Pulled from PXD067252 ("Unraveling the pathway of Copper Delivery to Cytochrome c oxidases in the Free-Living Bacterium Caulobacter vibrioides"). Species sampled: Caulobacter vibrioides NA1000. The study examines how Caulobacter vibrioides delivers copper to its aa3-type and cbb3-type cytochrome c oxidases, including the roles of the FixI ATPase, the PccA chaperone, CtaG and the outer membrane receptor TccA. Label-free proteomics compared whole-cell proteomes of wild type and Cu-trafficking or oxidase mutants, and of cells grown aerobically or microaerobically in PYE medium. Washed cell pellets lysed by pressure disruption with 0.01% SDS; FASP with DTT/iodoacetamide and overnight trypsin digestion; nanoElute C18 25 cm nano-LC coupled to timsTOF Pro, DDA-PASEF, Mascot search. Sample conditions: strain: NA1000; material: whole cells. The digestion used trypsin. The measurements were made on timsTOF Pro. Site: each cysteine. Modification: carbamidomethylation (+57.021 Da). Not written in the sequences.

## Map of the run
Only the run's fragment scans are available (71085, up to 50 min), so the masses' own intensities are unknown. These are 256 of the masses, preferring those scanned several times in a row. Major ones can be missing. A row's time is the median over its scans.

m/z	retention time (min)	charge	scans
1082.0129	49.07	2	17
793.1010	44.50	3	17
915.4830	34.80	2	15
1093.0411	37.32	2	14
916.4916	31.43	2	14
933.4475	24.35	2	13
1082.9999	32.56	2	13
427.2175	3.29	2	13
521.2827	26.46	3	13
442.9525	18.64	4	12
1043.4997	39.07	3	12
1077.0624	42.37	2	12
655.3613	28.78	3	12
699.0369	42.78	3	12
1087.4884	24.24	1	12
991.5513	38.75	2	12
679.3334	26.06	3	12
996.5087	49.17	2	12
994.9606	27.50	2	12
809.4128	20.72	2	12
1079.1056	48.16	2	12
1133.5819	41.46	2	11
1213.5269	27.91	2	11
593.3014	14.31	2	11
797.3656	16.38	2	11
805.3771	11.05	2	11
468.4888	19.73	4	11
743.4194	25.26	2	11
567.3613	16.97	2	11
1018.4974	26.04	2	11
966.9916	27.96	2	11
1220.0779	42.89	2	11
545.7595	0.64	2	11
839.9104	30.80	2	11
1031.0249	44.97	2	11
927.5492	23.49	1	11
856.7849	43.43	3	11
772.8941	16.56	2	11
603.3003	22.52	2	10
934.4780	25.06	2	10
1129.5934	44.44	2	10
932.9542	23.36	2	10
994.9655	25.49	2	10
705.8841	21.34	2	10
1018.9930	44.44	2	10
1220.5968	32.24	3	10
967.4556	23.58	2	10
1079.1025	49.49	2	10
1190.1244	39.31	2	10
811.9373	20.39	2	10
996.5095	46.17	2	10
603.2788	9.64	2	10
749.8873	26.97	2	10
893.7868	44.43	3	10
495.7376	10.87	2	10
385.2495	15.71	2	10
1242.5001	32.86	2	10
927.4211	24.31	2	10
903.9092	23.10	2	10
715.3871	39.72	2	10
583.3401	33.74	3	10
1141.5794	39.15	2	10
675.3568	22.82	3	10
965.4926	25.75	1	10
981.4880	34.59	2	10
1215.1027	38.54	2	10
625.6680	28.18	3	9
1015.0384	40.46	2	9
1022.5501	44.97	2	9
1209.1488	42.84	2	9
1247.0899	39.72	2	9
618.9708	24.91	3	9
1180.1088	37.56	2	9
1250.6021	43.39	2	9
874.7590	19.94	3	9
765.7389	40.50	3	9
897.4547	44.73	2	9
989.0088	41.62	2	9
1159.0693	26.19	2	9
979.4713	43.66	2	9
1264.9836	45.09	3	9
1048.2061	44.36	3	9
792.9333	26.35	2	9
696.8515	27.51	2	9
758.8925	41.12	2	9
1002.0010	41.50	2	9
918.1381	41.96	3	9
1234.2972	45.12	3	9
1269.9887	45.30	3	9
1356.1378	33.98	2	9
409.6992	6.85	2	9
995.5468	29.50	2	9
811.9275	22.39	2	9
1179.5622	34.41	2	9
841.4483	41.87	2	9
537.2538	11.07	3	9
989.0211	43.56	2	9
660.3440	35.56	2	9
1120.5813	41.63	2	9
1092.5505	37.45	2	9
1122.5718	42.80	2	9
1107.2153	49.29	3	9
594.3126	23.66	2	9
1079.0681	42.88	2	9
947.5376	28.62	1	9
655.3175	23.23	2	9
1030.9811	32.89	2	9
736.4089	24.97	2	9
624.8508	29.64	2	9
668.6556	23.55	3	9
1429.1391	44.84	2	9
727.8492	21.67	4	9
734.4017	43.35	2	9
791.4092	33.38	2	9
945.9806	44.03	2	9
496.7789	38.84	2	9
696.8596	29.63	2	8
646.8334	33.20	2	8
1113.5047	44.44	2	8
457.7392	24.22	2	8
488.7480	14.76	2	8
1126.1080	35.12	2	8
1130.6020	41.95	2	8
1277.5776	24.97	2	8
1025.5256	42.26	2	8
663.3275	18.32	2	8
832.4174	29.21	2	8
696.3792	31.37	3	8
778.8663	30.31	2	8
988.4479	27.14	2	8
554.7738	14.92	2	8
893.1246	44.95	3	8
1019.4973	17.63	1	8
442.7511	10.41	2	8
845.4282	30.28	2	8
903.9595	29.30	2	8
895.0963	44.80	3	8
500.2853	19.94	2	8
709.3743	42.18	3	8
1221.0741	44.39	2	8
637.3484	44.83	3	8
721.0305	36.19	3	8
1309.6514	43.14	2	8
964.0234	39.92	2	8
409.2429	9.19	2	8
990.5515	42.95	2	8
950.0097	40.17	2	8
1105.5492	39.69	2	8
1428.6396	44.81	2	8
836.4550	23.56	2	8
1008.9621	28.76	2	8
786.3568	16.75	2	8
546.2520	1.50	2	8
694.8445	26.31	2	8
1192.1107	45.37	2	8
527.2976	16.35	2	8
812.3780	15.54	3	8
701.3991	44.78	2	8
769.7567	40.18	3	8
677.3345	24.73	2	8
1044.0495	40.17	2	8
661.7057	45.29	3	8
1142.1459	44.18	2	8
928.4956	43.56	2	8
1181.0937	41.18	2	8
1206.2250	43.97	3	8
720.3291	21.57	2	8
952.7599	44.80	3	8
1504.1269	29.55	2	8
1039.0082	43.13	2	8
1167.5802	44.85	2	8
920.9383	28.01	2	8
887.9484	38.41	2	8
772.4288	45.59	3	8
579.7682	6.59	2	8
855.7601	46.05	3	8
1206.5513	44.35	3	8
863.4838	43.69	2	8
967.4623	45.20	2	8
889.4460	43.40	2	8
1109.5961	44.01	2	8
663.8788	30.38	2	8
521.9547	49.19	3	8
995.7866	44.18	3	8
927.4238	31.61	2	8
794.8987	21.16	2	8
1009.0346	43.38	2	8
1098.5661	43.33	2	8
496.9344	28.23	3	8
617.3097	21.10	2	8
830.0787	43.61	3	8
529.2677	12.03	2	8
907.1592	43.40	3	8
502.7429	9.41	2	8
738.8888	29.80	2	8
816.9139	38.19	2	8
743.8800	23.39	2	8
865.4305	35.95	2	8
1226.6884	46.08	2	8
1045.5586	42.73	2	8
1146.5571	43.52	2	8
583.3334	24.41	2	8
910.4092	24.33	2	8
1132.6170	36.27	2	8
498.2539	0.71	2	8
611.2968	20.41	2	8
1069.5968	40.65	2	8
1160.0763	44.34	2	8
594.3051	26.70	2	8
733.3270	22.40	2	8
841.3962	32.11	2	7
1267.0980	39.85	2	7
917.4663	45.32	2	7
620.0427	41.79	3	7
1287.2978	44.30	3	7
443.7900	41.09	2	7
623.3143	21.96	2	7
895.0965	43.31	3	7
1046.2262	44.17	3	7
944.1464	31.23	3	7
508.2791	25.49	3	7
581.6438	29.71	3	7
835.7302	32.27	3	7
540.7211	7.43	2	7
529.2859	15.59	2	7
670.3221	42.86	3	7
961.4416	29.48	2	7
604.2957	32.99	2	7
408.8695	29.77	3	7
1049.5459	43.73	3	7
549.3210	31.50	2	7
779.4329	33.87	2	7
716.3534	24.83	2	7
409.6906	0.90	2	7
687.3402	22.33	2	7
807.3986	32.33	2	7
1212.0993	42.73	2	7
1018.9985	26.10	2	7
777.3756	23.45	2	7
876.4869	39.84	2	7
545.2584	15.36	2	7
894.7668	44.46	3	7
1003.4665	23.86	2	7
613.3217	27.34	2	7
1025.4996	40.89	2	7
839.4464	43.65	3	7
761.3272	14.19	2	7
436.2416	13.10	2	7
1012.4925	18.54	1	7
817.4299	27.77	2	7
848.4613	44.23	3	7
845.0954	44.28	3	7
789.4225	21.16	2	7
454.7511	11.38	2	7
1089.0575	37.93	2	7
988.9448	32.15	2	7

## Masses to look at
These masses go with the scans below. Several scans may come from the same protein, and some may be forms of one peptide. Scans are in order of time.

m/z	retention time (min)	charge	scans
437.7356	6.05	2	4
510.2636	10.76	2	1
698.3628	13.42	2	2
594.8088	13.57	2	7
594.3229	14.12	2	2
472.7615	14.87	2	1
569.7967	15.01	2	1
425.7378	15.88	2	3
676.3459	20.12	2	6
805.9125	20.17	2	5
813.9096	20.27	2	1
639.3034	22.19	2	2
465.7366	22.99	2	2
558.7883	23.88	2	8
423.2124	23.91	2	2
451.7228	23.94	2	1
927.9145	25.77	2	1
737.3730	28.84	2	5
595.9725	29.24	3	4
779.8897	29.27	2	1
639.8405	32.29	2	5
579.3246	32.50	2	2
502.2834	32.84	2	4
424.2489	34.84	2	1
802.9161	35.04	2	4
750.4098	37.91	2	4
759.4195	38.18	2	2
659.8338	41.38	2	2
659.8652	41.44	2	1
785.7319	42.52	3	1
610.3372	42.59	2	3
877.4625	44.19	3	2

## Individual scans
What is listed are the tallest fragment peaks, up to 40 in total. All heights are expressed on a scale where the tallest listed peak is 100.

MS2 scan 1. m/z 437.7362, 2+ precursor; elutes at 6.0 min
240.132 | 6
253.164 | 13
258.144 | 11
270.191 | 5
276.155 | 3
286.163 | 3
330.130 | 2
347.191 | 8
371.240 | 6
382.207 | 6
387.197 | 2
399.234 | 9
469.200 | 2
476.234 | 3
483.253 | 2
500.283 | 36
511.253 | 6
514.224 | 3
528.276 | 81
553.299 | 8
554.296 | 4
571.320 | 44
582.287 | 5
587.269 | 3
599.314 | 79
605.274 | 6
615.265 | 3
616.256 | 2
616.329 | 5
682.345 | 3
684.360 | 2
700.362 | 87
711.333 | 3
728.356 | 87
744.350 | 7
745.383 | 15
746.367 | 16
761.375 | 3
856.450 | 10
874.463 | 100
Fragment annotation: 253.164 b2-NH3, 258.144 y2-H2O, 270.191 b2, 276.155 y2, 330.130 internal EEA, 347.191 y3, 371.240 a3, 382.207 b3-NH3, 399.234 b3, 476.234 y4, 500.283 a4, 511.253 b4-NH3, 528.276 b4, 571.320 a5, 582.287 b5-NH3, 587.269 y5-H2O, 599.314 b5, 605.274 y5, 700.362 a6, 711.333 b6-NH3, 728.356 b6, 744.350 y6-NH3, 761.375 y6, 874.463 precursor
Assignment: LREEAEK
Estimated probability: 0.99
Next best: -
Source protein: Chaperone protein DnaK (dnaK, P20442)

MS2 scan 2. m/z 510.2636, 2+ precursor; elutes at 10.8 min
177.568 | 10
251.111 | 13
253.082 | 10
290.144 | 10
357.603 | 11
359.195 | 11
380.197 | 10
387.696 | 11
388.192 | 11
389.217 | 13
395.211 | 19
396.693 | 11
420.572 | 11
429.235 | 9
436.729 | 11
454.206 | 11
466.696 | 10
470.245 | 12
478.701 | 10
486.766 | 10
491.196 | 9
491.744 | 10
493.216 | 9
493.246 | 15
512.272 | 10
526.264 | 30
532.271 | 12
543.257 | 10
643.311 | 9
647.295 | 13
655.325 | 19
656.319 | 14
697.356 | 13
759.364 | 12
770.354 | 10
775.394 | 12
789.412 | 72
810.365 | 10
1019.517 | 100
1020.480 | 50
Fragment annotation: 395.211 y7 2+, 470.245 b4-H2O, 532.271 y5, 643.311 y6-H2O, 759.364 b7, 789.412 y7, 1019.517 precursor
Assignment: MVKEAEANK
Estimated probability: 0.90
Next best: -
Source protein: Chaperone protein DnaK (dnaK, P20442)

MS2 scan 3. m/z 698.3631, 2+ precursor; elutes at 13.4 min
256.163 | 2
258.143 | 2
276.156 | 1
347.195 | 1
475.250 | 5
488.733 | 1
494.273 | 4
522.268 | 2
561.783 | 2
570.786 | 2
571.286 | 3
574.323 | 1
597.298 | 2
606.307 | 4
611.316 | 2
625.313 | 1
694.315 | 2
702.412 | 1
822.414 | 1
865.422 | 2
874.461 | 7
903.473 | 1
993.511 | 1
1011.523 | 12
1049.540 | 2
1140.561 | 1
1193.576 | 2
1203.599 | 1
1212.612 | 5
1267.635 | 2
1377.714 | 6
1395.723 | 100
Fragment annotation: 256.163 b3, 258.143 y2-H2O, 276.156 y2, 347.195 y3, 475.250 y5, 494.273 a5, 522.268 b5, 561.783 y11-H2O 2+, 570.786 y11 2+, 571.286 y11 2+ iso1, 574.323 y6, 597.298 y12-H2O 2+, 606.307 y12 2+, 625.313 b13 2+, 694.315 b7, 702.412 y7, 822.414 b8, 874.461 y9, 903.473 b9-H2O, 993.511 y10-H2O, 1011.523 y10, 1049.540 b11, 1140.561 y11, 1193.576 y12-H2O, 1395.723 precursor
Assignment: ALAEHGDKVGAAEK
Estimated probability: 0.99
Next best: -
Source protein: Chaperone protein DnaK (dnaK, P20442)

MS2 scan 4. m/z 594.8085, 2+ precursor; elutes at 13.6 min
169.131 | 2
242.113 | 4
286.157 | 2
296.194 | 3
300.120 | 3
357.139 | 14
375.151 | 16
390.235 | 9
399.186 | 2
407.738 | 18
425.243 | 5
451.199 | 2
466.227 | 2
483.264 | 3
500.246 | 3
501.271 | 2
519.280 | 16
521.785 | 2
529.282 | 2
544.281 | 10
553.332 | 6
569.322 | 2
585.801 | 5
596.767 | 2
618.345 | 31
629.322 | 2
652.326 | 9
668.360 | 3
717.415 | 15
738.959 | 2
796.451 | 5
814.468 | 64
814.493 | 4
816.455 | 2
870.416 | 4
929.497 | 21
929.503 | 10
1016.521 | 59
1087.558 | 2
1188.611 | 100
Fragment annotation: 242.113 b3-H2O, 300.120 internal SDP, 357.139 b4-H2O, 375.151 b4, 390.235 y3, 399.186 internal SDPV, 407.738 y7 2+, 500.246 y9-NH3 2+, 501.271 y4-H2O, 519.280 y4, 544.281 y10 2+, 553.332 internal PVVEK, 585.801 precursor-H2O 2+, 618.345 y5, 652.326 b7-H2O, 668.360 internal PVVEKD, 717.415 y6, 796.451 y7-H2O, 814.468 y7, 929.497 y8, 1016.521 y9, 1087.558 y10, 1188.611 precursor
Assignment: TASDPVVEKDK
Estimated probability: 0.99
Next best: -
Source protein: Chaperone protein DnaK (dnaK, P20442)

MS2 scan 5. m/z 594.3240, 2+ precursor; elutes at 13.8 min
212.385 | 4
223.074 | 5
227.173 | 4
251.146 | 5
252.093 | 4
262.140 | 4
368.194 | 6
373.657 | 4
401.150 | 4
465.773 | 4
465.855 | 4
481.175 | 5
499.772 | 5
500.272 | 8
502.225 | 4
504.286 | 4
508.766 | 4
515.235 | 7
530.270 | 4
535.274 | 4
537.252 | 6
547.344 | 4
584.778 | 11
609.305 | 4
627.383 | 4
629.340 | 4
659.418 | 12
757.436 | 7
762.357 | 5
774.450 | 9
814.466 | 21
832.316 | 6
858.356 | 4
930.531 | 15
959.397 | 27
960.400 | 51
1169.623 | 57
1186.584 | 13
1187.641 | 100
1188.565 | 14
Fragment annotation: 262.140 y2, 465.773 y8 2+, 659.418 y5, 774.450 y6, 930.531 y8, 1187.641 precursor
Assignment: EQGVDLRKDK
Estimated probability: 0.90
Next best: -
Source protein: Chaperone protein DnaK (dnaK, P20442)

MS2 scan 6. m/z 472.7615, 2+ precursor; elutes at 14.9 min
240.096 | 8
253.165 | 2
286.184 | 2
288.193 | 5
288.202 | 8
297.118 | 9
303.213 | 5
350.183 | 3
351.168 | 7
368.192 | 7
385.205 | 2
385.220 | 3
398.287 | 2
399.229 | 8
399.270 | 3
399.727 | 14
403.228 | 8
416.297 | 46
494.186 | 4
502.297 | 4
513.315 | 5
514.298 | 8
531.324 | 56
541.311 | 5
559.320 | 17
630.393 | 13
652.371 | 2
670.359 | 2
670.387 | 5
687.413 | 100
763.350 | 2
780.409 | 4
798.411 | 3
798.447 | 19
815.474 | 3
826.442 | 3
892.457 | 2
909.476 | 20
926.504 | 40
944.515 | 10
Compared with scan 5, the neutral mass is about 243.12 Da lighter. Shifted by that mass: scan 5's y5 to 416.297 (y3 here), y6 to 531.324 (y4 here), y8 to 687.413 (y6 here).
Fragment annotation: 240.096 b2-H2O, 286.184 y2-NH3, 297.118 b3-H2O, 303.213 y2, 385.205 internal GVDL, 385.220 internal DLR, 398.287 y3-H2O, 399.270 y3-NH3, 399.727 y7-NH3 2+, 416.297 y3, 513.315 y4-H2O, 514.298 y4-NH3, 531.324 y4, 630.393 y5, 670.387 y6-NH3, 687.413 y6, 798.411 b7, 798.447 y7-NH3, 815.474 y7, 944.515 precursor
Assignment: EQGVDLRK
Estimated probability: 0.99
Next best: -
Source protein: Chaperone protein DnaK (dnaK, P20442)

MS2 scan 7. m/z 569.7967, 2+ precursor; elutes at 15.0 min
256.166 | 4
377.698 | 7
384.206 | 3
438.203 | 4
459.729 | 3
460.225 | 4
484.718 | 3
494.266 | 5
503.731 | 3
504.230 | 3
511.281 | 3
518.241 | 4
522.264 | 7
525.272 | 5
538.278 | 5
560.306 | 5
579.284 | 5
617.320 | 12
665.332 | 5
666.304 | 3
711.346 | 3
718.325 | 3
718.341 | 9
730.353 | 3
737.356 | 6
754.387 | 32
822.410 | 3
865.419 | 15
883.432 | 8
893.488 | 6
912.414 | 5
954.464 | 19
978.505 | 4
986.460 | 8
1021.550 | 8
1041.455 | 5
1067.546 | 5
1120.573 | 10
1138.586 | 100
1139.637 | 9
Relative to scan 3, this peptide measures about 257.13 Da lighter. Recurring here: that scan's b3, b5 and b8. Moved by the same mass: scan 3's y9 to 617.320 (y7 here), y10 to 754.387 (y8 here), y11 to 883.432 (y9 here).
Fragment annotation: 256.166 b3, 377.698 y8 2+, 522.264 b5, 525.272 b11 2+, 560.306 y6, 579.284 b6, 617.320 y7, 737.356 y8-NH3, 754.387 y8, 822.410 b8, 865.419 y9-H2O, 883.432 y9, 954.464 y10, 978.505 b10, 1067.546 y11, 1138.586 precursor
Assignment: ALAEHGDKVGAA
Estimated probability: 0.99
Next best: -
Source protein: Chaperone protein DnaK (dnaK, P20442)

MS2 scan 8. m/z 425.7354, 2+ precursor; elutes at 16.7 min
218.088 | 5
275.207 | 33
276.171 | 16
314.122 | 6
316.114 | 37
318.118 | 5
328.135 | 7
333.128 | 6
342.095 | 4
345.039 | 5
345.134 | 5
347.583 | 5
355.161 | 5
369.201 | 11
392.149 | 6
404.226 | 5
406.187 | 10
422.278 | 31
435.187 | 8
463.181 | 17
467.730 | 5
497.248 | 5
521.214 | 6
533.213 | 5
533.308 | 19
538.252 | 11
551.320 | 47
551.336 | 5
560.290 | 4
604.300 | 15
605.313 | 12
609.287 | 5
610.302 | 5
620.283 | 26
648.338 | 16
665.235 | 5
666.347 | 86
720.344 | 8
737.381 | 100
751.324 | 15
Fragment annotation: 275.207 y2, 276.171 internal FK, 316.114 internal ADE, 369.201 y6 2+, 392.149 internal DEF, 422.278 y3, 463.181 internal ADEF, 533.308 y4-H2O, 551.320 y4, 648.338 y5-H2O, 666.347 y5, 720.344 y6-NH3, 737.381 y6
Assignment: LADEFKK
Estimated probability: 0.99
Next best: -
Source protein: Chaperone protein DnaK (dnaK, P20442)

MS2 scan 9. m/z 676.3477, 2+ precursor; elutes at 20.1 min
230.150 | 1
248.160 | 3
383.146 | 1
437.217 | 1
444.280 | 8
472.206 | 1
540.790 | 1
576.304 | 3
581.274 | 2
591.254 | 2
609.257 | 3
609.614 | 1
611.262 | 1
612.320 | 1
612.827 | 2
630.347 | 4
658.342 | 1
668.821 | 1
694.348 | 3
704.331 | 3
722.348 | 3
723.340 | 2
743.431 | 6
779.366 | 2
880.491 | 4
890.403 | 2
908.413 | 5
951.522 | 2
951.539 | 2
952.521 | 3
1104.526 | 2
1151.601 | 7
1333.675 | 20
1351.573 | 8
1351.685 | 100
Fragment annotation: 230.150 y2-H2O, 248.160 y2, 437.217 internal HLGE, 444.280 y4, 472.206 b5, 540.790 y10 2+, 576.304 y11 2+, 591.254 b6-H2O, 609.257 b6, 630.347 y6, 694.348 a7, 704.331 b7-H2O, 722.348 b7, 743.431 y7, 779.366 b8, 880.491 y8, 890.403 b9-H2O, 908.413 b9, 951.522 y9, 1104.526 b11, 1151.601 y11, 1351.685 precursor
Assignment: EAAEAHLGEPVTK
Estimated probability: 0.99
Next best: -
Source protein: Chaperone protein DnaK (dnaK, P20442)

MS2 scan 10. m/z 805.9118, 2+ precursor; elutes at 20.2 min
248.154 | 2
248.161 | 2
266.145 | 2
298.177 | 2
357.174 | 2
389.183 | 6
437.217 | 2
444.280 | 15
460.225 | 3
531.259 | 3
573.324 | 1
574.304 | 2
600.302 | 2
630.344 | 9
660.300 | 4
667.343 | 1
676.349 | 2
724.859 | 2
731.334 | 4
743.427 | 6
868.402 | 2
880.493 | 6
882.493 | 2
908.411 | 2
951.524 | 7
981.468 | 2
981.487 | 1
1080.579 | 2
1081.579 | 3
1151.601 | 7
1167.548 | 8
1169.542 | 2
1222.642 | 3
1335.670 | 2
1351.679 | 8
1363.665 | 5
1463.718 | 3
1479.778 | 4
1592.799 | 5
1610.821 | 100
Against scan 9, this peptide measures about 259.13 Da heavier. Shared peaks include scan 9's y2, y4, y6, y7, y8, y9 and y11. Moved by the same mass: that scan's b5 to 731.334 (b7 here), b6 to 868.402 (b8 here), b7 to 981.487 (b9 here), b9 to 1167.548 (b11 here), b11 to 1363.665 (b13 here).
Fragment annotation: 248.161 y2, 298.177 internal PVT, 389.183 b3, 437.217 internal HLGE, 444.280 y4, 460.225 b4, 531.259 b5, 573.324 y5, 630.344 y6, 660.300 b6, 667.343 y13-H2O 2+, 676.349 y13 2+, 731.334 b7, 743.427 y7, 868.402 b8, 880.493 y8, 951.524 y9, 981.487 b9, 1080.579 y10, 1151.601 y11, 1167.548 b11, 1222.642 y12, 1335.670 a13, 1351.679 y13, 1363.665 b13, 1479.778 y14, 1610.821 precursor
Assignment: MKEAAEAHLGEPVTK
Estimated probability: 0.99
Next best: -
Source protein: Chaperone protein DnaK (dnaK, P20442)

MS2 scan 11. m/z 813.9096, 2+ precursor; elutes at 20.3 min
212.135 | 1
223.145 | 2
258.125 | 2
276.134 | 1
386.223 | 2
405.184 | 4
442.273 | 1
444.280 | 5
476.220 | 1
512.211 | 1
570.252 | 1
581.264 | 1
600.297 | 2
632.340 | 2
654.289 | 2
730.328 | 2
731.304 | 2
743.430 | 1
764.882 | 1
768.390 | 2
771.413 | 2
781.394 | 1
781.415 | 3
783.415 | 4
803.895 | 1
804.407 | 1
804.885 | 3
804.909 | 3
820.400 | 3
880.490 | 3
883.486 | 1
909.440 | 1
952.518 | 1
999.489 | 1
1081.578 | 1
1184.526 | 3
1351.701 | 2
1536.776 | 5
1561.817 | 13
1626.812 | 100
Against scan 10, the neutral mass is about 16.00 Da heavier. The peaks in common include that scan's y4, y7, y8 and y13. Moved by the same mass: that scan's b3 to 405.184, b4 to 476.220.
Fragment annotation: 258.125 b2-H2O, 276.134 b2, 405.184 b3, 444.280 y4, 476.220 b4, 743.430 y7, 804.909 precursor-H2O 2+, 820.400 b8-CH4SO, 880.490 y8, 1351.701 y13, 1626.812 precursor
Assignment: M[+15.9949]KEAAEAHLGEPVTK
Estimated probability: 0.90
Next best: -
Source protein: Chaperone protein DnaK (dnaK, P20442)

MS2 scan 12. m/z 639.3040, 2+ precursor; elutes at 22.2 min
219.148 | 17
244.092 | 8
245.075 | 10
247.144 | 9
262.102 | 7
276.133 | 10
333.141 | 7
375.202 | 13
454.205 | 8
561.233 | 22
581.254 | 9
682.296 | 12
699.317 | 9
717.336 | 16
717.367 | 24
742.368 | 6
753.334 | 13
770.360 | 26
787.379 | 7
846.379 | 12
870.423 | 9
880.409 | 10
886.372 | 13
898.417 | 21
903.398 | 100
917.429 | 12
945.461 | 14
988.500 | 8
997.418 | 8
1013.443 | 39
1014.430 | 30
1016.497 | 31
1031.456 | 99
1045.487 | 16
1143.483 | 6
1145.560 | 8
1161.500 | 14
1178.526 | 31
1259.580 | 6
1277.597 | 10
Fragment annotation: 219.148 a2, 244.092 y2-H2O, 245.075 y2-NH3, 247.144 b2, 262.102 y2, 276.133 internal FQ, 333.141 y3, 375.202 b3, 561.233 y5, 581.254 y10-NH3 2+, 699.317 y6-H2O, 717.336 y6, 717.367 b6, 846.379 y7, 886.372 y8-NH3, 903.398 y8, 945.461 b8, 988.500 a9, 1013.443 y9-H2O, 1014.430 y9-NH3, 1016.497 b9, 1031.456 y9, 1161.500 y10-NH3, 1178.526 y10, 1277.597 precursor
Assignment: VFQGERPMAQD
Estimated probability: 0.99
Next best: -
Source protein: Chaperone protein DnaK (dnaK, P20442)

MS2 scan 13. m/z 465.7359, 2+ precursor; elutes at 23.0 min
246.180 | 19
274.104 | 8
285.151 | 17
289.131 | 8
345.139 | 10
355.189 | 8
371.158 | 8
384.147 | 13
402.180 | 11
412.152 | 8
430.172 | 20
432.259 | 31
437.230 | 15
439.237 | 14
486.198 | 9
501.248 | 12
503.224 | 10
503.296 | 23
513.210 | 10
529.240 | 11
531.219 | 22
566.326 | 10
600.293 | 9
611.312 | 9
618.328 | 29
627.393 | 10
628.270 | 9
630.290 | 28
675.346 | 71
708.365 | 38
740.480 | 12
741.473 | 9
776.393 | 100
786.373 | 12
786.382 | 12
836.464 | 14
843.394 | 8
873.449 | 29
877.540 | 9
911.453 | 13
Fragment annotation: 246.180 y2, 274.104 internal TGD, 345.139 internal TGDA, 371.158 internal PTGD, 430.172 internal GDAW, 432.259 y3, 437.230 y8 2+, 503.296 y4, 618.328 y5, 628.270 internal PTGDAW, 675.346 y6, 776.393 y7, 873.449 y8
Assignment: GPTGDAWVK
Estimated probability: 0.99
Next best: -
Source protein: Chaperone protein DnaK (dnaK, P20442)

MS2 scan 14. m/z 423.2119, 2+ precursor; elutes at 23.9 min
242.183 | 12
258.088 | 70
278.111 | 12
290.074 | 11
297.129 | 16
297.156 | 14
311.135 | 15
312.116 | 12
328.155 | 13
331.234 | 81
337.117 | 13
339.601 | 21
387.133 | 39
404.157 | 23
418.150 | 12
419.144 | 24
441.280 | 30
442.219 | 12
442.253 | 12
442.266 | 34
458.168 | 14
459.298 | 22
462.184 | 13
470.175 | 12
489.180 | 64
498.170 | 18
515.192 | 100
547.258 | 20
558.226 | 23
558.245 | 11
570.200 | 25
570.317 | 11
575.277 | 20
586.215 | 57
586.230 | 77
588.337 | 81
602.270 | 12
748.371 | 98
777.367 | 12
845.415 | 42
Fragment annotation: 258.088 b2, 331.234 y3, 387.133 b3, 441.280 y4-H2O, 442.266 y4-NH3, 459.298 y4, 489.180 internal CEQA, 498.170 b4-NH3, 515.192 b4, 586.230 b5, 588.337 y5, 748.371 y6, 845.415 precursor
Assignment: PCEQALK
Estimated probability: 0.99
Next best: -
Source protein: Chaperone protein DnaK (dnaK, P20442)

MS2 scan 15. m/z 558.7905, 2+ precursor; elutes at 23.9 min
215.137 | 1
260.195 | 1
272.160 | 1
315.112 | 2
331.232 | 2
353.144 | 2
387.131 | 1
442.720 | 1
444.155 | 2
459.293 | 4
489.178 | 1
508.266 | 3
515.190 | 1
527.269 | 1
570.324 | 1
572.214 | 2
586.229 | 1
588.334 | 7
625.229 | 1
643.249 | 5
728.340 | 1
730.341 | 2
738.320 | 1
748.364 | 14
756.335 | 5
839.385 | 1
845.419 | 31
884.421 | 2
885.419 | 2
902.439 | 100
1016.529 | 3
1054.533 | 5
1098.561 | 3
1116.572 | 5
Relative to scan 14, the neutral mass is about 271.16 Da heavier. Recurring here: that scan's y3, y4, y5 and y6.
Fragment annotation: 215.137 b2, 260.195 y2, 272.160 b3, 315.112 internal GPC, 331.232 y3, 387.131 internal PCE, 442.720 y8-H2O 2+, 444.155 internal GPCE, 459.293 y4, 489.178 internal CEQA, 508.266 y9 2+, 515.190 internal PCEQ, 570.324 y5-H2O, 586.229 internal PCEQA, 588.334 y5, 748.364 y6, 845.419 y7, 884.421 y8-H2O, 885.419 y8-NH3, 902.439 y8, 1116.572 precursor
Assignment: TIGPCEQALK
Estimated probability: 0.99
Next best: -
Source protein: Chaperone protein DnaK (dnaK, P20442)

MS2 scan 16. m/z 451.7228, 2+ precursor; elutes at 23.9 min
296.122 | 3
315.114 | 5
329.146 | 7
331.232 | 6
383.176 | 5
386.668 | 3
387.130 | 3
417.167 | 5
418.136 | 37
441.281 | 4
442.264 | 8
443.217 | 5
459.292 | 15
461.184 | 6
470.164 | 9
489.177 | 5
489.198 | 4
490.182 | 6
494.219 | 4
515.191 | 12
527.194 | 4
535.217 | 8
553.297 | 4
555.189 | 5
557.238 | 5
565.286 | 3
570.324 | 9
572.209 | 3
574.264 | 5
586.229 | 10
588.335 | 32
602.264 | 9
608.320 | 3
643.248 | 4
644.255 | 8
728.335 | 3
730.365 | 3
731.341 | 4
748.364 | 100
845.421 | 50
Relative to scan 14, this peptide measures about 57.02 Da heavier. The peaks in common include scan 14's y3, y4, y5 and y6. Moved by the same mass: that scan's b2 to 315.114 (b3 here), b4 to 572.209 (b5 here), b5 to 643.248 (b6 here).
Fragment annotation: 315.114 b3, 329.146 internal EQA, 331.232 y3, 387.130 internal PCE, 418.136 internal CEQ, 441.281 y4-H2O, 442.264 y4-NH3, 443.217 precursor-NH3 2+, 459.292 y4, 489.177 internal CEQA, 515.191 internal PCEQ, 555.189 b5-NH3, 570.324 y5-H2O, 572.209 b5, 586.229 internal PCEQA, 588.335 y5, 643.248 b6, 730.365 y6-H2O, 731.341 y6-NH3, 748.364 y6, 845.421 y7
Assignment: GPCEQALK
Estimated probability: 0.99
Next best: -
Source protein: Chaperone protein DnaK (dnaK, P20442)

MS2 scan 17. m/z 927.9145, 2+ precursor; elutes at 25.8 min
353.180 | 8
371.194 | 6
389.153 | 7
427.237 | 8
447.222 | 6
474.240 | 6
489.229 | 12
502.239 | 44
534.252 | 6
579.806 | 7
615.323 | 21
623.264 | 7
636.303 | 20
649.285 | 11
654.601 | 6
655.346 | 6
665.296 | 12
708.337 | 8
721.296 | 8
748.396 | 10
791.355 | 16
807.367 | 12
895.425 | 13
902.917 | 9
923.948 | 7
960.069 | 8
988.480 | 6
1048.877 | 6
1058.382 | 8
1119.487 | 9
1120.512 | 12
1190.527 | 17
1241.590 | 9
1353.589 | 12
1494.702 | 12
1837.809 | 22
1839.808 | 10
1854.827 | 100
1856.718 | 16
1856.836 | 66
Fragment annotation: 353.180 b4-H2O, 371.194 b4, 447.222 y5, 474.240 a5, 502.239 b5, 665.296 b6, 791.355 y9, 807.367 b8, 1119.487 y12, 1190.527 y13, 1353.589 y14, 1854.827 precursor
Assignment: LGEAMYAAQQ[+0.9840]GSAEGGDAK
Estimated probability: 0.50
Next best: LGEAMYAAQ[+0.9840]QGSAEGGDAK (confidence 0.40)
Source protein: Chaperone protein DnaK (dnaK, P20442)

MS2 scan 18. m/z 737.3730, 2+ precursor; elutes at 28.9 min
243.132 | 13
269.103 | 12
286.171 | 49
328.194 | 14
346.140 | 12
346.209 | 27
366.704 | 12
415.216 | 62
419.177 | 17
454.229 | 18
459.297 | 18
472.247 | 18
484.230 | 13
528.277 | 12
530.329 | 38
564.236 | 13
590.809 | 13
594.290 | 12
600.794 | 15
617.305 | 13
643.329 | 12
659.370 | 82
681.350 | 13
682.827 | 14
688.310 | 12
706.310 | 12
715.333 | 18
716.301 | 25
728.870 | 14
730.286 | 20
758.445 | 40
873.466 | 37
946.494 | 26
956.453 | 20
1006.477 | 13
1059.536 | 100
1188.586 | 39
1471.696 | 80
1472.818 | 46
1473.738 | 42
Fragment annotation: 243.132 internal LE, 286.171 b3, 346.209 y3, 415.216 b4, 454.229 b5-H2O, 459.297 y4, 472.247 b5, 530.329 y5, 659.370 y6, 688.310 a7, 716.301 b7, 728.870 precursor-NH3 2+, 758.445 y7, 873.466 y8, 1059.536 y10, 1188.586 y11, 1473.738 precursor
Assignment: TALEGEDVEAIQAK
Estimated probability: 0.99
Next best: -
Source protein: Chaperone protein DnaK (dnaK, P20442)

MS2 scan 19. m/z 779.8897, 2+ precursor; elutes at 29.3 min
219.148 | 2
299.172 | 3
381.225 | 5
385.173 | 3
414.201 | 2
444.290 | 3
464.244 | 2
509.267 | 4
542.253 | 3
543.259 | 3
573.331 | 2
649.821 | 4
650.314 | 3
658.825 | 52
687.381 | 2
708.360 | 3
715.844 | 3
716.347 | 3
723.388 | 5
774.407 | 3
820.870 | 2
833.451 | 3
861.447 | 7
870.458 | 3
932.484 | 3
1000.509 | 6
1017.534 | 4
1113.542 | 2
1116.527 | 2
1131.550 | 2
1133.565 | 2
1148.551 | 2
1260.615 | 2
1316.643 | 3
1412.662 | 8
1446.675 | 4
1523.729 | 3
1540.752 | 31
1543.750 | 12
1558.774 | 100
Fragment annotation: 299.172 b3, 381.225 y3, 509.267 y8 2+, 542.253 b5, 723.388 y6, 870.458 y7, 1000.509 y8-NH3, 1017.534 y8, 1260.615 y10, 1412.662 b12, 1558.774 precursor
Assignment: QAVQDFFGREPHK
Estimated probability: 0.90
Next best: -
Source protein: Chaperone protein DnaK (dnaK, P20442)

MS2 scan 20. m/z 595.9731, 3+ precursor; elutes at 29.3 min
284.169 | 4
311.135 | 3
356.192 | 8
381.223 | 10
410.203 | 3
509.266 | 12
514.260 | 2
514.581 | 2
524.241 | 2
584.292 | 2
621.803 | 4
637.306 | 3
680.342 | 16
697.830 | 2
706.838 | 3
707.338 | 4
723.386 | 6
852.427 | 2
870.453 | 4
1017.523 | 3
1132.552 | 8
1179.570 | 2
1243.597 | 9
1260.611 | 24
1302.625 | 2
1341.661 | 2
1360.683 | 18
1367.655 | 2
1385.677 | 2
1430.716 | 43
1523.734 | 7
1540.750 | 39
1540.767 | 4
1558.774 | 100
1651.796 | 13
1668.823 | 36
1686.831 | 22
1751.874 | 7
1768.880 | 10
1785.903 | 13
Relative to scan 19, this peptide measures about 227.13 Da heavier. Recurring here: scan 19's y3, y6, y7, y8, y8 2+ and y10.
Fragment annotation: 284.169 y2, 356.192 b3, 381.223 y3, 410.203 b4-NH3, 509.266 y8 2+, 621.803 y10-H2O 2+, 680.342 y11 2+, 723.386 y6, 870.453 y7, 1017.523 y8, 1132.552 y9, 1260.611 y10, 1341.661 y11-H2O, 1430.716 y12, 1540.767 y13-H2O, 1558.774 y13, 1668.823 y14-H2O, 1686.831 y14, 1785.903 precursor
Assignment: VQQAVQDFFGREPHK
Estimated probability: 0.99
Next best: -
Source protein: Chaperone protein DnaK (dnaK, P20442)

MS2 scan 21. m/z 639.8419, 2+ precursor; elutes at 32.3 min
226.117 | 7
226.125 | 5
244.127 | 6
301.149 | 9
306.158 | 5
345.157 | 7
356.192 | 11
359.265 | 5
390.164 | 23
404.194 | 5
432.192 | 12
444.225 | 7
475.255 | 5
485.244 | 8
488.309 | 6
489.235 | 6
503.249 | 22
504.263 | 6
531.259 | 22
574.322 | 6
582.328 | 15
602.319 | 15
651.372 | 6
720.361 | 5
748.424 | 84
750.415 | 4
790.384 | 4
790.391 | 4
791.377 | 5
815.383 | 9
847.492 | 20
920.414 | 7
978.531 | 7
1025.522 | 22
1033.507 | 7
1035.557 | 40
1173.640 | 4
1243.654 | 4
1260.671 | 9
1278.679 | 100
Fragment annotation: 226.117 b2-H2O, 244.127 b2, 301.149 b3, 359.265 y3, 390.164 internal PYE, 404.194 a4, 432.192 b4, 488.309 y4, 489.235 internal VPYE, 503.249 internal PYEI, 531.259 b5, 582.328 y10 2+, 602.319 internal PYEIV, 651.372 y5, 748.424 y6, 791.377 b7, 847.492 y7, 920.414 b8, 978.531 y8, 1033.507 b9, 1035.557 y9, 1278.679 precursor
Assignment: DKGMVPYEIVK
Estimated probability: 0.99
Next best: -
Source protein: Chaperone protein DnaK (dnaK, P20442)

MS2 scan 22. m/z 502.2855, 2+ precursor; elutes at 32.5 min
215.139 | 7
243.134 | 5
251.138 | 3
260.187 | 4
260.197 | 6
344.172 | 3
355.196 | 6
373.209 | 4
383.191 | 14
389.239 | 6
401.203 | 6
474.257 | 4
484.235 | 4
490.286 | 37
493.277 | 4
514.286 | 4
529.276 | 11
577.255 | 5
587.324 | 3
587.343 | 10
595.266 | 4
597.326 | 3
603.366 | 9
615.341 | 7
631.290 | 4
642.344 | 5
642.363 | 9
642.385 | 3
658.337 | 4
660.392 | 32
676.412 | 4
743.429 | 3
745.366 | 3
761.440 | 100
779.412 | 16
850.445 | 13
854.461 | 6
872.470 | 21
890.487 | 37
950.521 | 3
Fragment annotation: 215.139 a2, 243.134 b2, 260.197 y2, 373.209 a4, 383.191 b4-H2O, 389.239 y3, 401.203 b4, 490.286 y4, 493.277 precursor-H2O 2+, 514.286 b5, 597.326 b6-H2O, 603.366 y5, 642.385 y6-H2O, 660.392 y6, 743.429 y7-H2O, 761.440 y7, 872.470 y8-H2O, 890.487 y8
Assignment: IETGITELK
Estimated probability: 0.99
Next best: -
Source protein: Chaperone protein DnaK (dnaK, P20442)

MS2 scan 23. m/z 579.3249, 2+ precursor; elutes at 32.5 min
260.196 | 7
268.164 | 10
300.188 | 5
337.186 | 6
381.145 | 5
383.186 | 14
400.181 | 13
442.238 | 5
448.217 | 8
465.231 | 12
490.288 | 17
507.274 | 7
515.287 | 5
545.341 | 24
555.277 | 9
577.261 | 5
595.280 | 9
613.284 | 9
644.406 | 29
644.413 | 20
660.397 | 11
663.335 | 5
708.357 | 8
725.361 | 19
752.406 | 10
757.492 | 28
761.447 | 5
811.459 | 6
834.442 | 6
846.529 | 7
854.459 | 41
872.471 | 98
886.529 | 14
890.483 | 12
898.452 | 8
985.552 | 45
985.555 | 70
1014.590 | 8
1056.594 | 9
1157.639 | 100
Compared with scan 22, this peptide measures about 154.08 Da heavier. Recurring here: that scan's y2, y4, y6 and y7. Shifted by that mass: that scan's b4 to 555.277 (b6 here).
Fragment annotation: 260.196 y2, 268.164 b3-H2O, 490.288 y4, 555.277 b6, 660.397 y6, 761.447 y7, 854.459 y8-H2O, 872.471 y8, 898.452 b9, 985.555 y9, 1056.594 y10, 1157.639 precursor
Assignment: TAIE[-18.0106]TGITELK
Estimated probability: 0.75
Next best: TAIET[-18.0106]GITELK (confidence 0.15)
Source protein: Chaperone protein DnaK (dnaK, P20442)

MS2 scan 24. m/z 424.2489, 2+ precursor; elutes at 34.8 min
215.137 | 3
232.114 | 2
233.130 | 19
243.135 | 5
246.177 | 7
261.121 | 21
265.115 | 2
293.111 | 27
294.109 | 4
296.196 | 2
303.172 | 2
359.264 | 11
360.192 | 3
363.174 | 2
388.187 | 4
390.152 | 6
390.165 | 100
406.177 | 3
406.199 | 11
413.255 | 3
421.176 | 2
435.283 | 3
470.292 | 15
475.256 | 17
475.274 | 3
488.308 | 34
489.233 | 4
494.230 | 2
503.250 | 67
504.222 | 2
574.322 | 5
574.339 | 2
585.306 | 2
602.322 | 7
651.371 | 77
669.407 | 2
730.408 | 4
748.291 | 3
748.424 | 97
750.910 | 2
Relative to scan 21, the neutral mass is about 431.19 Da lighter. Shared peaks include scan 21's y3, y4, y5 and y6. Moved by the same mass: that scan's b7 to 360.192 (b3 here), b8 to 489.233 (b4 here), b9 to 602.322 (b5 here).
Fragment annotation: 215.137 internal EI-CO, 233.130 internal PY-CO, 243.135 internal EI, 246.177 y2, 261.121 internal PY, 293.111 internal YE, 359.264 y3, 360.192 b3, 388.187 internal YEI-H2O, 390.165 internal PYE, 406.199 internal YEI, 470.292 y4-H2O, 488.308 y4, 489.233 b4, 503.250 internal PYEI, 574.322 a5, 602.322 b5, 651.371 y5, 730.408 y6-H2O, 748.424 y6
Assignment: VPYEIVK
Estimated probability: 0.99
Next best: -
Source protein: Chaperone protein DnaK (dnaK, P20442)

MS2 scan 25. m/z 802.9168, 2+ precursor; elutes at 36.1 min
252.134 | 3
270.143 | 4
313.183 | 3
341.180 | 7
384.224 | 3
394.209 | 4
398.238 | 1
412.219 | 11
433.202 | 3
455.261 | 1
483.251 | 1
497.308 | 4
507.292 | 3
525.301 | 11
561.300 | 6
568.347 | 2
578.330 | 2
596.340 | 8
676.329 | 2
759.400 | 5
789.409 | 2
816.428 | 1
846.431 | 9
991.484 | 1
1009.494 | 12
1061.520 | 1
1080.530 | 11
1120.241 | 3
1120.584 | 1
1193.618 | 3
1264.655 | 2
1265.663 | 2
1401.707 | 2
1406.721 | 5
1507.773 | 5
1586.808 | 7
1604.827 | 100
Fragment annotation: 252.134 b3-H2O, 270.143 b3, 341.180 b4, 384.224 a5, 394.209 b5-H2O, 412.219 b5, 433.202 y4, 497.308 a6, 507.292 b6-H2O, 525.301 b6, 561.300 y5, 568.347 a7, 578.330 b7-H2O, 596.340 b7, 676.329 y6, 759.400 b8, 789.409 y7, 816.428 b9, 846.431 y8, 991.484 y9-H2O, 1009.494 y9, 1080.530 y10, 1193.618 y11, 1264.655 y12, 1265.663 y12 iso1, 1401.707 b14, 1406.721 y14, 1507.773 y15, 1604.827 precursor
Assignment: PTAAALAYGLDKNDGK
Estimated probability: 0.99
Next best: -
Source protein: Chaperone protein DnaK (dnaK, P20442)

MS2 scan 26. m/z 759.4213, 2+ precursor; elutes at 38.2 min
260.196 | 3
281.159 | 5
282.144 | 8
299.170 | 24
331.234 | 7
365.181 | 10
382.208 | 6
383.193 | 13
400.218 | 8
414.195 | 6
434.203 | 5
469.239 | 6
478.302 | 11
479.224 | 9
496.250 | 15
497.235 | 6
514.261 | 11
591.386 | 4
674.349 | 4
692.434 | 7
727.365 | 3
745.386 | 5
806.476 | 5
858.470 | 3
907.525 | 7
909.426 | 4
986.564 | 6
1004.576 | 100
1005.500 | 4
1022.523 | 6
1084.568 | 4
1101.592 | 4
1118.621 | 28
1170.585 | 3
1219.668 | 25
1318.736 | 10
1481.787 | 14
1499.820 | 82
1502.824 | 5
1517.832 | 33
Fragment annotation: 260.196 y2, 281.159 b3-H2O, 282.144 b3-NH3, 299.170 b3, 331.234 y3, 382.208 b4-H2O, 383.193 b4-NH3, 400.218 b4, 414.195 internal TNPT, 478.302 y4, 496.250 b5-H2O, 497.235 b5-NH3, 514.261 b5, 591.386 y5, 674.349 internal PTNTLF, 692.434 y6, 806.476 y7, 907.525 y8, 986.564 y9-H2O, 1004.576 y9, 1022.523 b10-H2O, 1101.592 y10-NH3, 1118.621 y10, 1170.585 b11-NH3, 1219.668 y11, 1318.736 y12, 1517.832 precursor
Assignment: QAVTNPTNTLFAIK
Estimated probability: 0.99
Next best: -
Source protein: Chaperone protein DnaK (dnaK, P20442)

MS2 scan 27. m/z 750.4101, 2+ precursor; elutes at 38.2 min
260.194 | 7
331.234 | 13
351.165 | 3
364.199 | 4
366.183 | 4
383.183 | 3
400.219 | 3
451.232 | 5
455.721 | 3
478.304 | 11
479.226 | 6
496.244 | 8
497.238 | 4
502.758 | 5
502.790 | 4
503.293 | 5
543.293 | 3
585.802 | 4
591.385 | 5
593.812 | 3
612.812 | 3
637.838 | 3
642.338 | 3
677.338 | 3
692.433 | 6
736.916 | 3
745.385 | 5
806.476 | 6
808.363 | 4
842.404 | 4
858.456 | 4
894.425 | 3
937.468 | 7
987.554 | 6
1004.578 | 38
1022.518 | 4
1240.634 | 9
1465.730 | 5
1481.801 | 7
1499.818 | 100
Relative to scan 26, the neutral mass is about 18.02 Da lighter. Recurring here: that scan's y2, y3, y4, y5, y6, y7 and y9. Shifted by that mass: that scan's b5 to 496.244.
Fragment annotation: 260.194 y2, 331.234 y3, 364.199 b4-H2O, 478.304 y4, 479.226 b5-NH3, 496.244 b5, 502.790 y9 2+, 591.385 y5, 677.338 b7-NH3, 692.433 y6, 806.476 y7, 987.554 y9-NH3, 1004.578 y9, 1022.518 b10, 1240.634 b12, 1499.818 precursor
Assignment: QAVT[-18.0106]NPTNTLFAIK
Estimated probability: 0.80
Next best: -
Source protein: Chaperone protein DnaK (dnaK, P20442), if the peptide is right

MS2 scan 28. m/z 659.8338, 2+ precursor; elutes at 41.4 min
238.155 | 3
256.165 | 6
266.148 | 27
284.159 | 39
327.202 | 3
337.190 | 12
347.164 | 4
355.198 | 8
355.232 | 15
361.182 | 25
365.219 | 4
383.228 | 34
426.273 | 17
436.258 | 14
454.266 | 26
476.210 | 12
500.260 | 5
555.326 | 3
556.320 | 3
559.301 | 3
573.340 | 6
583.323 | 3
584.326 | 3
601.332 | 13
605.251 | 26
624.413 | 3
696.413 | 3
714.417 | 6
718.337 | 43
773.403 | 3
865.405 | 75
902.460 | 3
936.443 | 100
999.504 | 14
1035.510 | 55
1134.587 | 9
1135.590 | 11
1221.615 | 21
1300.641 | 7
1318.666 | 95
Fragment annotation: 256.165 a3, 266.148 b3-H2O, 284.159 b3, 355.232 a4, 361.182 y3, 365.219 b4-H2O, 383.228 b4, 426.273 a5, 436.258 b5-H2O, 454.266 b5, 476.210 y4, 573.340 a6, 583.323 b6-H2O, 601.332 b6, 605.251 y5, 696.413 b7-H2O, 714.417 b7, 718.337 y6, 865.405 y7, 936.443 y8, 1035.510 y9, 1134.587 y10, 1135.590 y10 iso1, 1221.615 y11, 1318.666 precursor
Assignment: PSVVAFLEDGER
Estimated probability: 0.99
Next best: -
Source protein: Chaperone protein DnaK (dnaK, P20442)

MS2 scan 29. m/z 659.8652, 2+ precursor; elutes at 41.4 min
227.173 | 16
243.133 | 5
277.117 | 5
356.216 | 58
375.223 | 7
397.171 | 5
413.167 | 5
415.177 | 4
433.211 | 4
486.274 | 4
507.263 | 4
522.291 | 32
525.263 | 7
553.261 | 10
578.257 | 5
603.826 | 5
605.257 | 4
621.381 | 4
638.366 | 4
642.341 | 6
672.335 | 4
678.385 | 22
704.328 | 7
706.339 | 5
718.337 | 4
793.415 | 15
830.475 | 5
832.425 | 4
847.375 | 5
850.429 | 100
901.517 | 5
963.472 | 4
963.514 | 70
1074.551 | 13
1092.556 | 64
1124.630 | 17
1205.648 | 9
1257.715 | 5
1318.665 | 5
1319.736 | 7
Fragment annotation: 227.173 b2, 243.133 internal LE, 277.117 internal FE, 356.216 b3, 375.223 y3, 433.211 internal GVFE, 522.291 y4, 678.385 y6, 793.415 y7, 832.425 y8-H2O, 850.429 y8, 963.514 y9, 1074.551 y10-H2O, 1092.556 y10, 1205.648 y11
Assignment: ILEIGDGVFEVK
Estimated probability: 0.99
Next best: -
Source protein: Chaperone protein DnaK (dnaK, P20442)

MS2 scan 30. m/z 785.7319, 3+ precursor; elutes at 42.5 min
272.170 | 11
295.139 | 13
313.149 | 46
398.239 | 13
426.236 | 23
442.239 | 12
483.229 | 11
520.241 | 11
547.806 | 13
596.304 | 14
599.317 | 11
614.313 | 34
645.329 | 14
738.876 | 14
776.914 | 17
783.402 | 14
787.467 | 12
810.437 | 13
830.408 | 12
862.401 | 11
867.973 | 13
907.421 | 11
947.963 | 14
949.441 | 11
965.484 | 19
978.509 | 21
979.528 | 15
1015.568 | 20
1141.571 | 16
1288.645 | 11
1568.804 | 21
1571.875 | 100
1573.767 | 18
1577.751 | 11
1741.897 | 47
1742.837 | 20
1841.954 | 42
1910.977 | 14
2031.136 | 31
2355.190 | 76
Fragment annotation: 272.170 y2, 295.139 b4-H2O, 313.149 b4, 398.239 a5, 426.236 b5, 596.304 b7-H2O, 614.313 b7, 810.437 b9, 965.484 y17 2+, 978.509 y9, 1141.571 y10, 1288.645 y11, 1741.897 y15, 2355.190 precursor
Assignment: SPGAISTPVAWFYGANDHVIPR
Estimated probability: 0.90
Next best: -
Source protein: Lysophospholipase (CCNA_02165, A0A0H3C8D3)

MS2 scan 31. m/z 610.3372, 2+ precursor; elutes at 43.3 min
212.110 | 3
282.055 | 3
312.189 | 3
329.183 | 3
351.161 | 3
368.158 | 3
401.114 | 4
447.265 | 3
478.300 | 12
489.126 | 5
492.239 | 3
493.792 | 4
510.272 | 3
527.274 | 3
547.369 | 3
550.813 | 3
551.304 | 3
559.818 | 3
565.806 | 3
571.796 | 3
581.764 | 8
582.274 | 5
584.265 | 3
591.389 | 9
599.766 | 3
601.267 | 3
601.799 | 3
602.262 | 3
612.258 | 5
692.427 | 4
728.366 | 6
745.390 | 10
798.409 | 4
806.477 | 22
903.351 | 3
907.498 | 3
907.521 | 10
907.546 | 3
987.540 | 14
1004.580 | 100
Relative to scan 26, the neutral mass is about 298.17 Da lighter. The peaks in common include that scan's y4, y5, y6, y7, y8 and y9.
Fragment annotation: 329.183 internal NTL, 478.300 y4, 493.792 y9-H2O 2+, 550.813 y10-H2O 2+, 551.304 y10-NH3 2+, 559.818 y10 2+, 591.389 y5, 612.258 b6-NH3, 692.427 y6, 806.477 y7, 907.521 y8, 987.540 y9-NH3, 1004.580 y9
Assignment: TNPTNTLFAIK
Estimated probability: 0.99
Next best: -
Source protein: Chaperone protein DnaK (dnaK, P20442)

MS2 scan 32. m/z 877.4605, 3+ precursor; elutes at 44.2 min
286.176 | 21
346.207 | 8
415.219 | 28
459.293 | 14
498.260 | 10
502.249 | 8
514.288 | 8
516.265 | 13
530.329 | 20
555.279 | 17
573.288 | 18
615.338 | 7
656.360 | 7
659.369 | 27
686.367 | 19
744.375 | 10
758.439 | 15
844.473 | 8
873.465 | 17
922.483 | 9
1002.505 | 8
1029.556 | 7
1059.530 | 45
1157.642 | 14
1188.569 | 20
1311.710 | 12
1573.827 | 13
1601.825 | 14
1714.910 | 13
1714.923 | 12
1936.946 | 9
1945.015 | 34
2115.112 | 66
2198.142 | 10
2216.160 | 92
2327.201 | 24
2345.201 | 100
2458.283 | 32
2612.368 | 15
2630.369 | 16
Compared with scan 18, the neutral mass is about 1156.63 Da heavier. The peaks in common include scan 18's y3, y4, y5, y6, y7, y8, y10 and y11.
Fragment annotation: 286.176 b3, 346.207 y3, 415.219 b4, 459.293 y4, 498.260 b5-H2O, 516.265 b5, 530.329 y5, 555.279 b6-H2O, 573.288 b6, 656.360 b13-H2O 2+, 659.369 y6, 686.367 b7, 758.439 y7, 873.465 y8, 922.483 y17 2+, 1002.505 y9, 1029.556 b10, 1059.530 y10, 1157.642 b11, 1188.569 y11, 1311.710 b13-H2O, 1601.825 y15, 1714.923 y16, 1945.015 y18, 2115.112 y20, 2198.142 y21-H2O, 2216.160 y21, 2327.201 y22-H2O, 2345.201 y22, 2458.283 y23, 2630.369 precursor
Assignment: TAIETGITELKTALEGEDVEAIQAK
Estimated probability: 0.99
Next best: -
Source protein: Chaperone protein DnaK (dnaK, P20442)

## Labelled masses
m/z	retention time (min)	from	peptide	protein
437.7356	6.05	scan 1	LREEAEK	dnaK
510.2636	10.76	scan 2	MVKEAEANK	dnaK
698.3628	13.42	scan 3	ALAEHGDKVGAAEK	dnaK
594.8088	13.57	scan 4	TASDPVVEKDK	dnaK
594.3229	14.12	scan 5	EQGVDLRKDK	dnaK
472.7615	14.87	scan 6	EQGVDLRK	dnaK
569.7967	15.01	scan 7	ALAEHGDKVGAA	dnaK
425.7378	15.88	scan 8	LADEFKK	dnaK
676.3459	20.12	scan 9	EAAEAHLGEPVTK	dnaK
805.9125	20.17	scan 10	MKEAAEAHLGEPVTK	dnaK
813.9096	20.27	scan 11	M[+15.9949]KEAAEAHLGEPVTK	dnaK
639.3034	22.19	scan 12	VFQGERPMAQD	dnaK
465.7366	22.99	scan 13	GPTGDAWVK	dnaK
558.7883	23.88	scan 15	TIGPCEQALK	dnaK
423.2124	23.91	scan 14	PCEQALK	dnaK
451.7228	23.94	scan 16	GPCEQALK	dnaK
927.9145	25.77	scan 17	LGEAMYAAQQ[+0.9840]GSAEGGDAK (site uncertain)	dnaK
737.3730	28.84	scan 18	TALEGEDVEAIQAK	dnaK
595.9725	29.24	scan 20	VQQAVQDFFGREPHK	dnaK
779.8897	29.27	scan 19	QAVQDFFGREPHK	dnaK
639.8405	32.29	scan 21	DKGMVPYEIVK	dnaK
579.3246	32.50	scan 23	TAIE[-18.0106]TGITELK (site uncertain)	dnaK
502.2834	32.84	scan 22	IETGITELK	dnaK
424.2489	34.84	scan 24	VPYEIVK	dnaK
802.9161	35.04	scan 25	PTAAALAYGLDKNDGK	dnaK
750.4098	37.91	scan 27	QAVT[-18.0106]NPTNTLFAIK (uncertain)	dnaK, if the peptide is right
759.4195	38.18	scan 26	QAVTNPTNTLFAIK	dnaK
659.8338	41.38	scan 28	PSVVAFLEDGER	dnaK
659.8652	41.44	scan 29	ILEIGDGVFEVK	dnaK
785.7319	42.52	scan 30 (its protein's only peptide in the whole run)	SPGAISTPVAWFYGANDHVIPR	Lysophospholipase (A0A0H3C8D3) (rests on one peptide)
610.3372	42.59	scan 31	TNPTNTLFAIK	dnaK
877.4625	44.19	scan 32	TAIETGITELKTALEGEDVEAIQAK	dnaK

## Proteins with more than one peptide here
- Scans 1, 2, 3, 4, 5, 6, 7, 8, 9, 10, 11, 12, 13, 14, 15, 16, 17, 18, 19, 20, 21, 22, 23, 24, 25, 26, 28, 29, 31 and 32: 29 peptides of Chaperone protein DnaK (dnaK, P20442). These scans cover residues 37-48, 57-70, 76-104, 123-137, 172-187, 203-214, 235-251, 257-263, 311-320, 344-358, 435-445, 510-518, 544-582 and 593-611 of its 631 residues. Scan 27 may belong here too.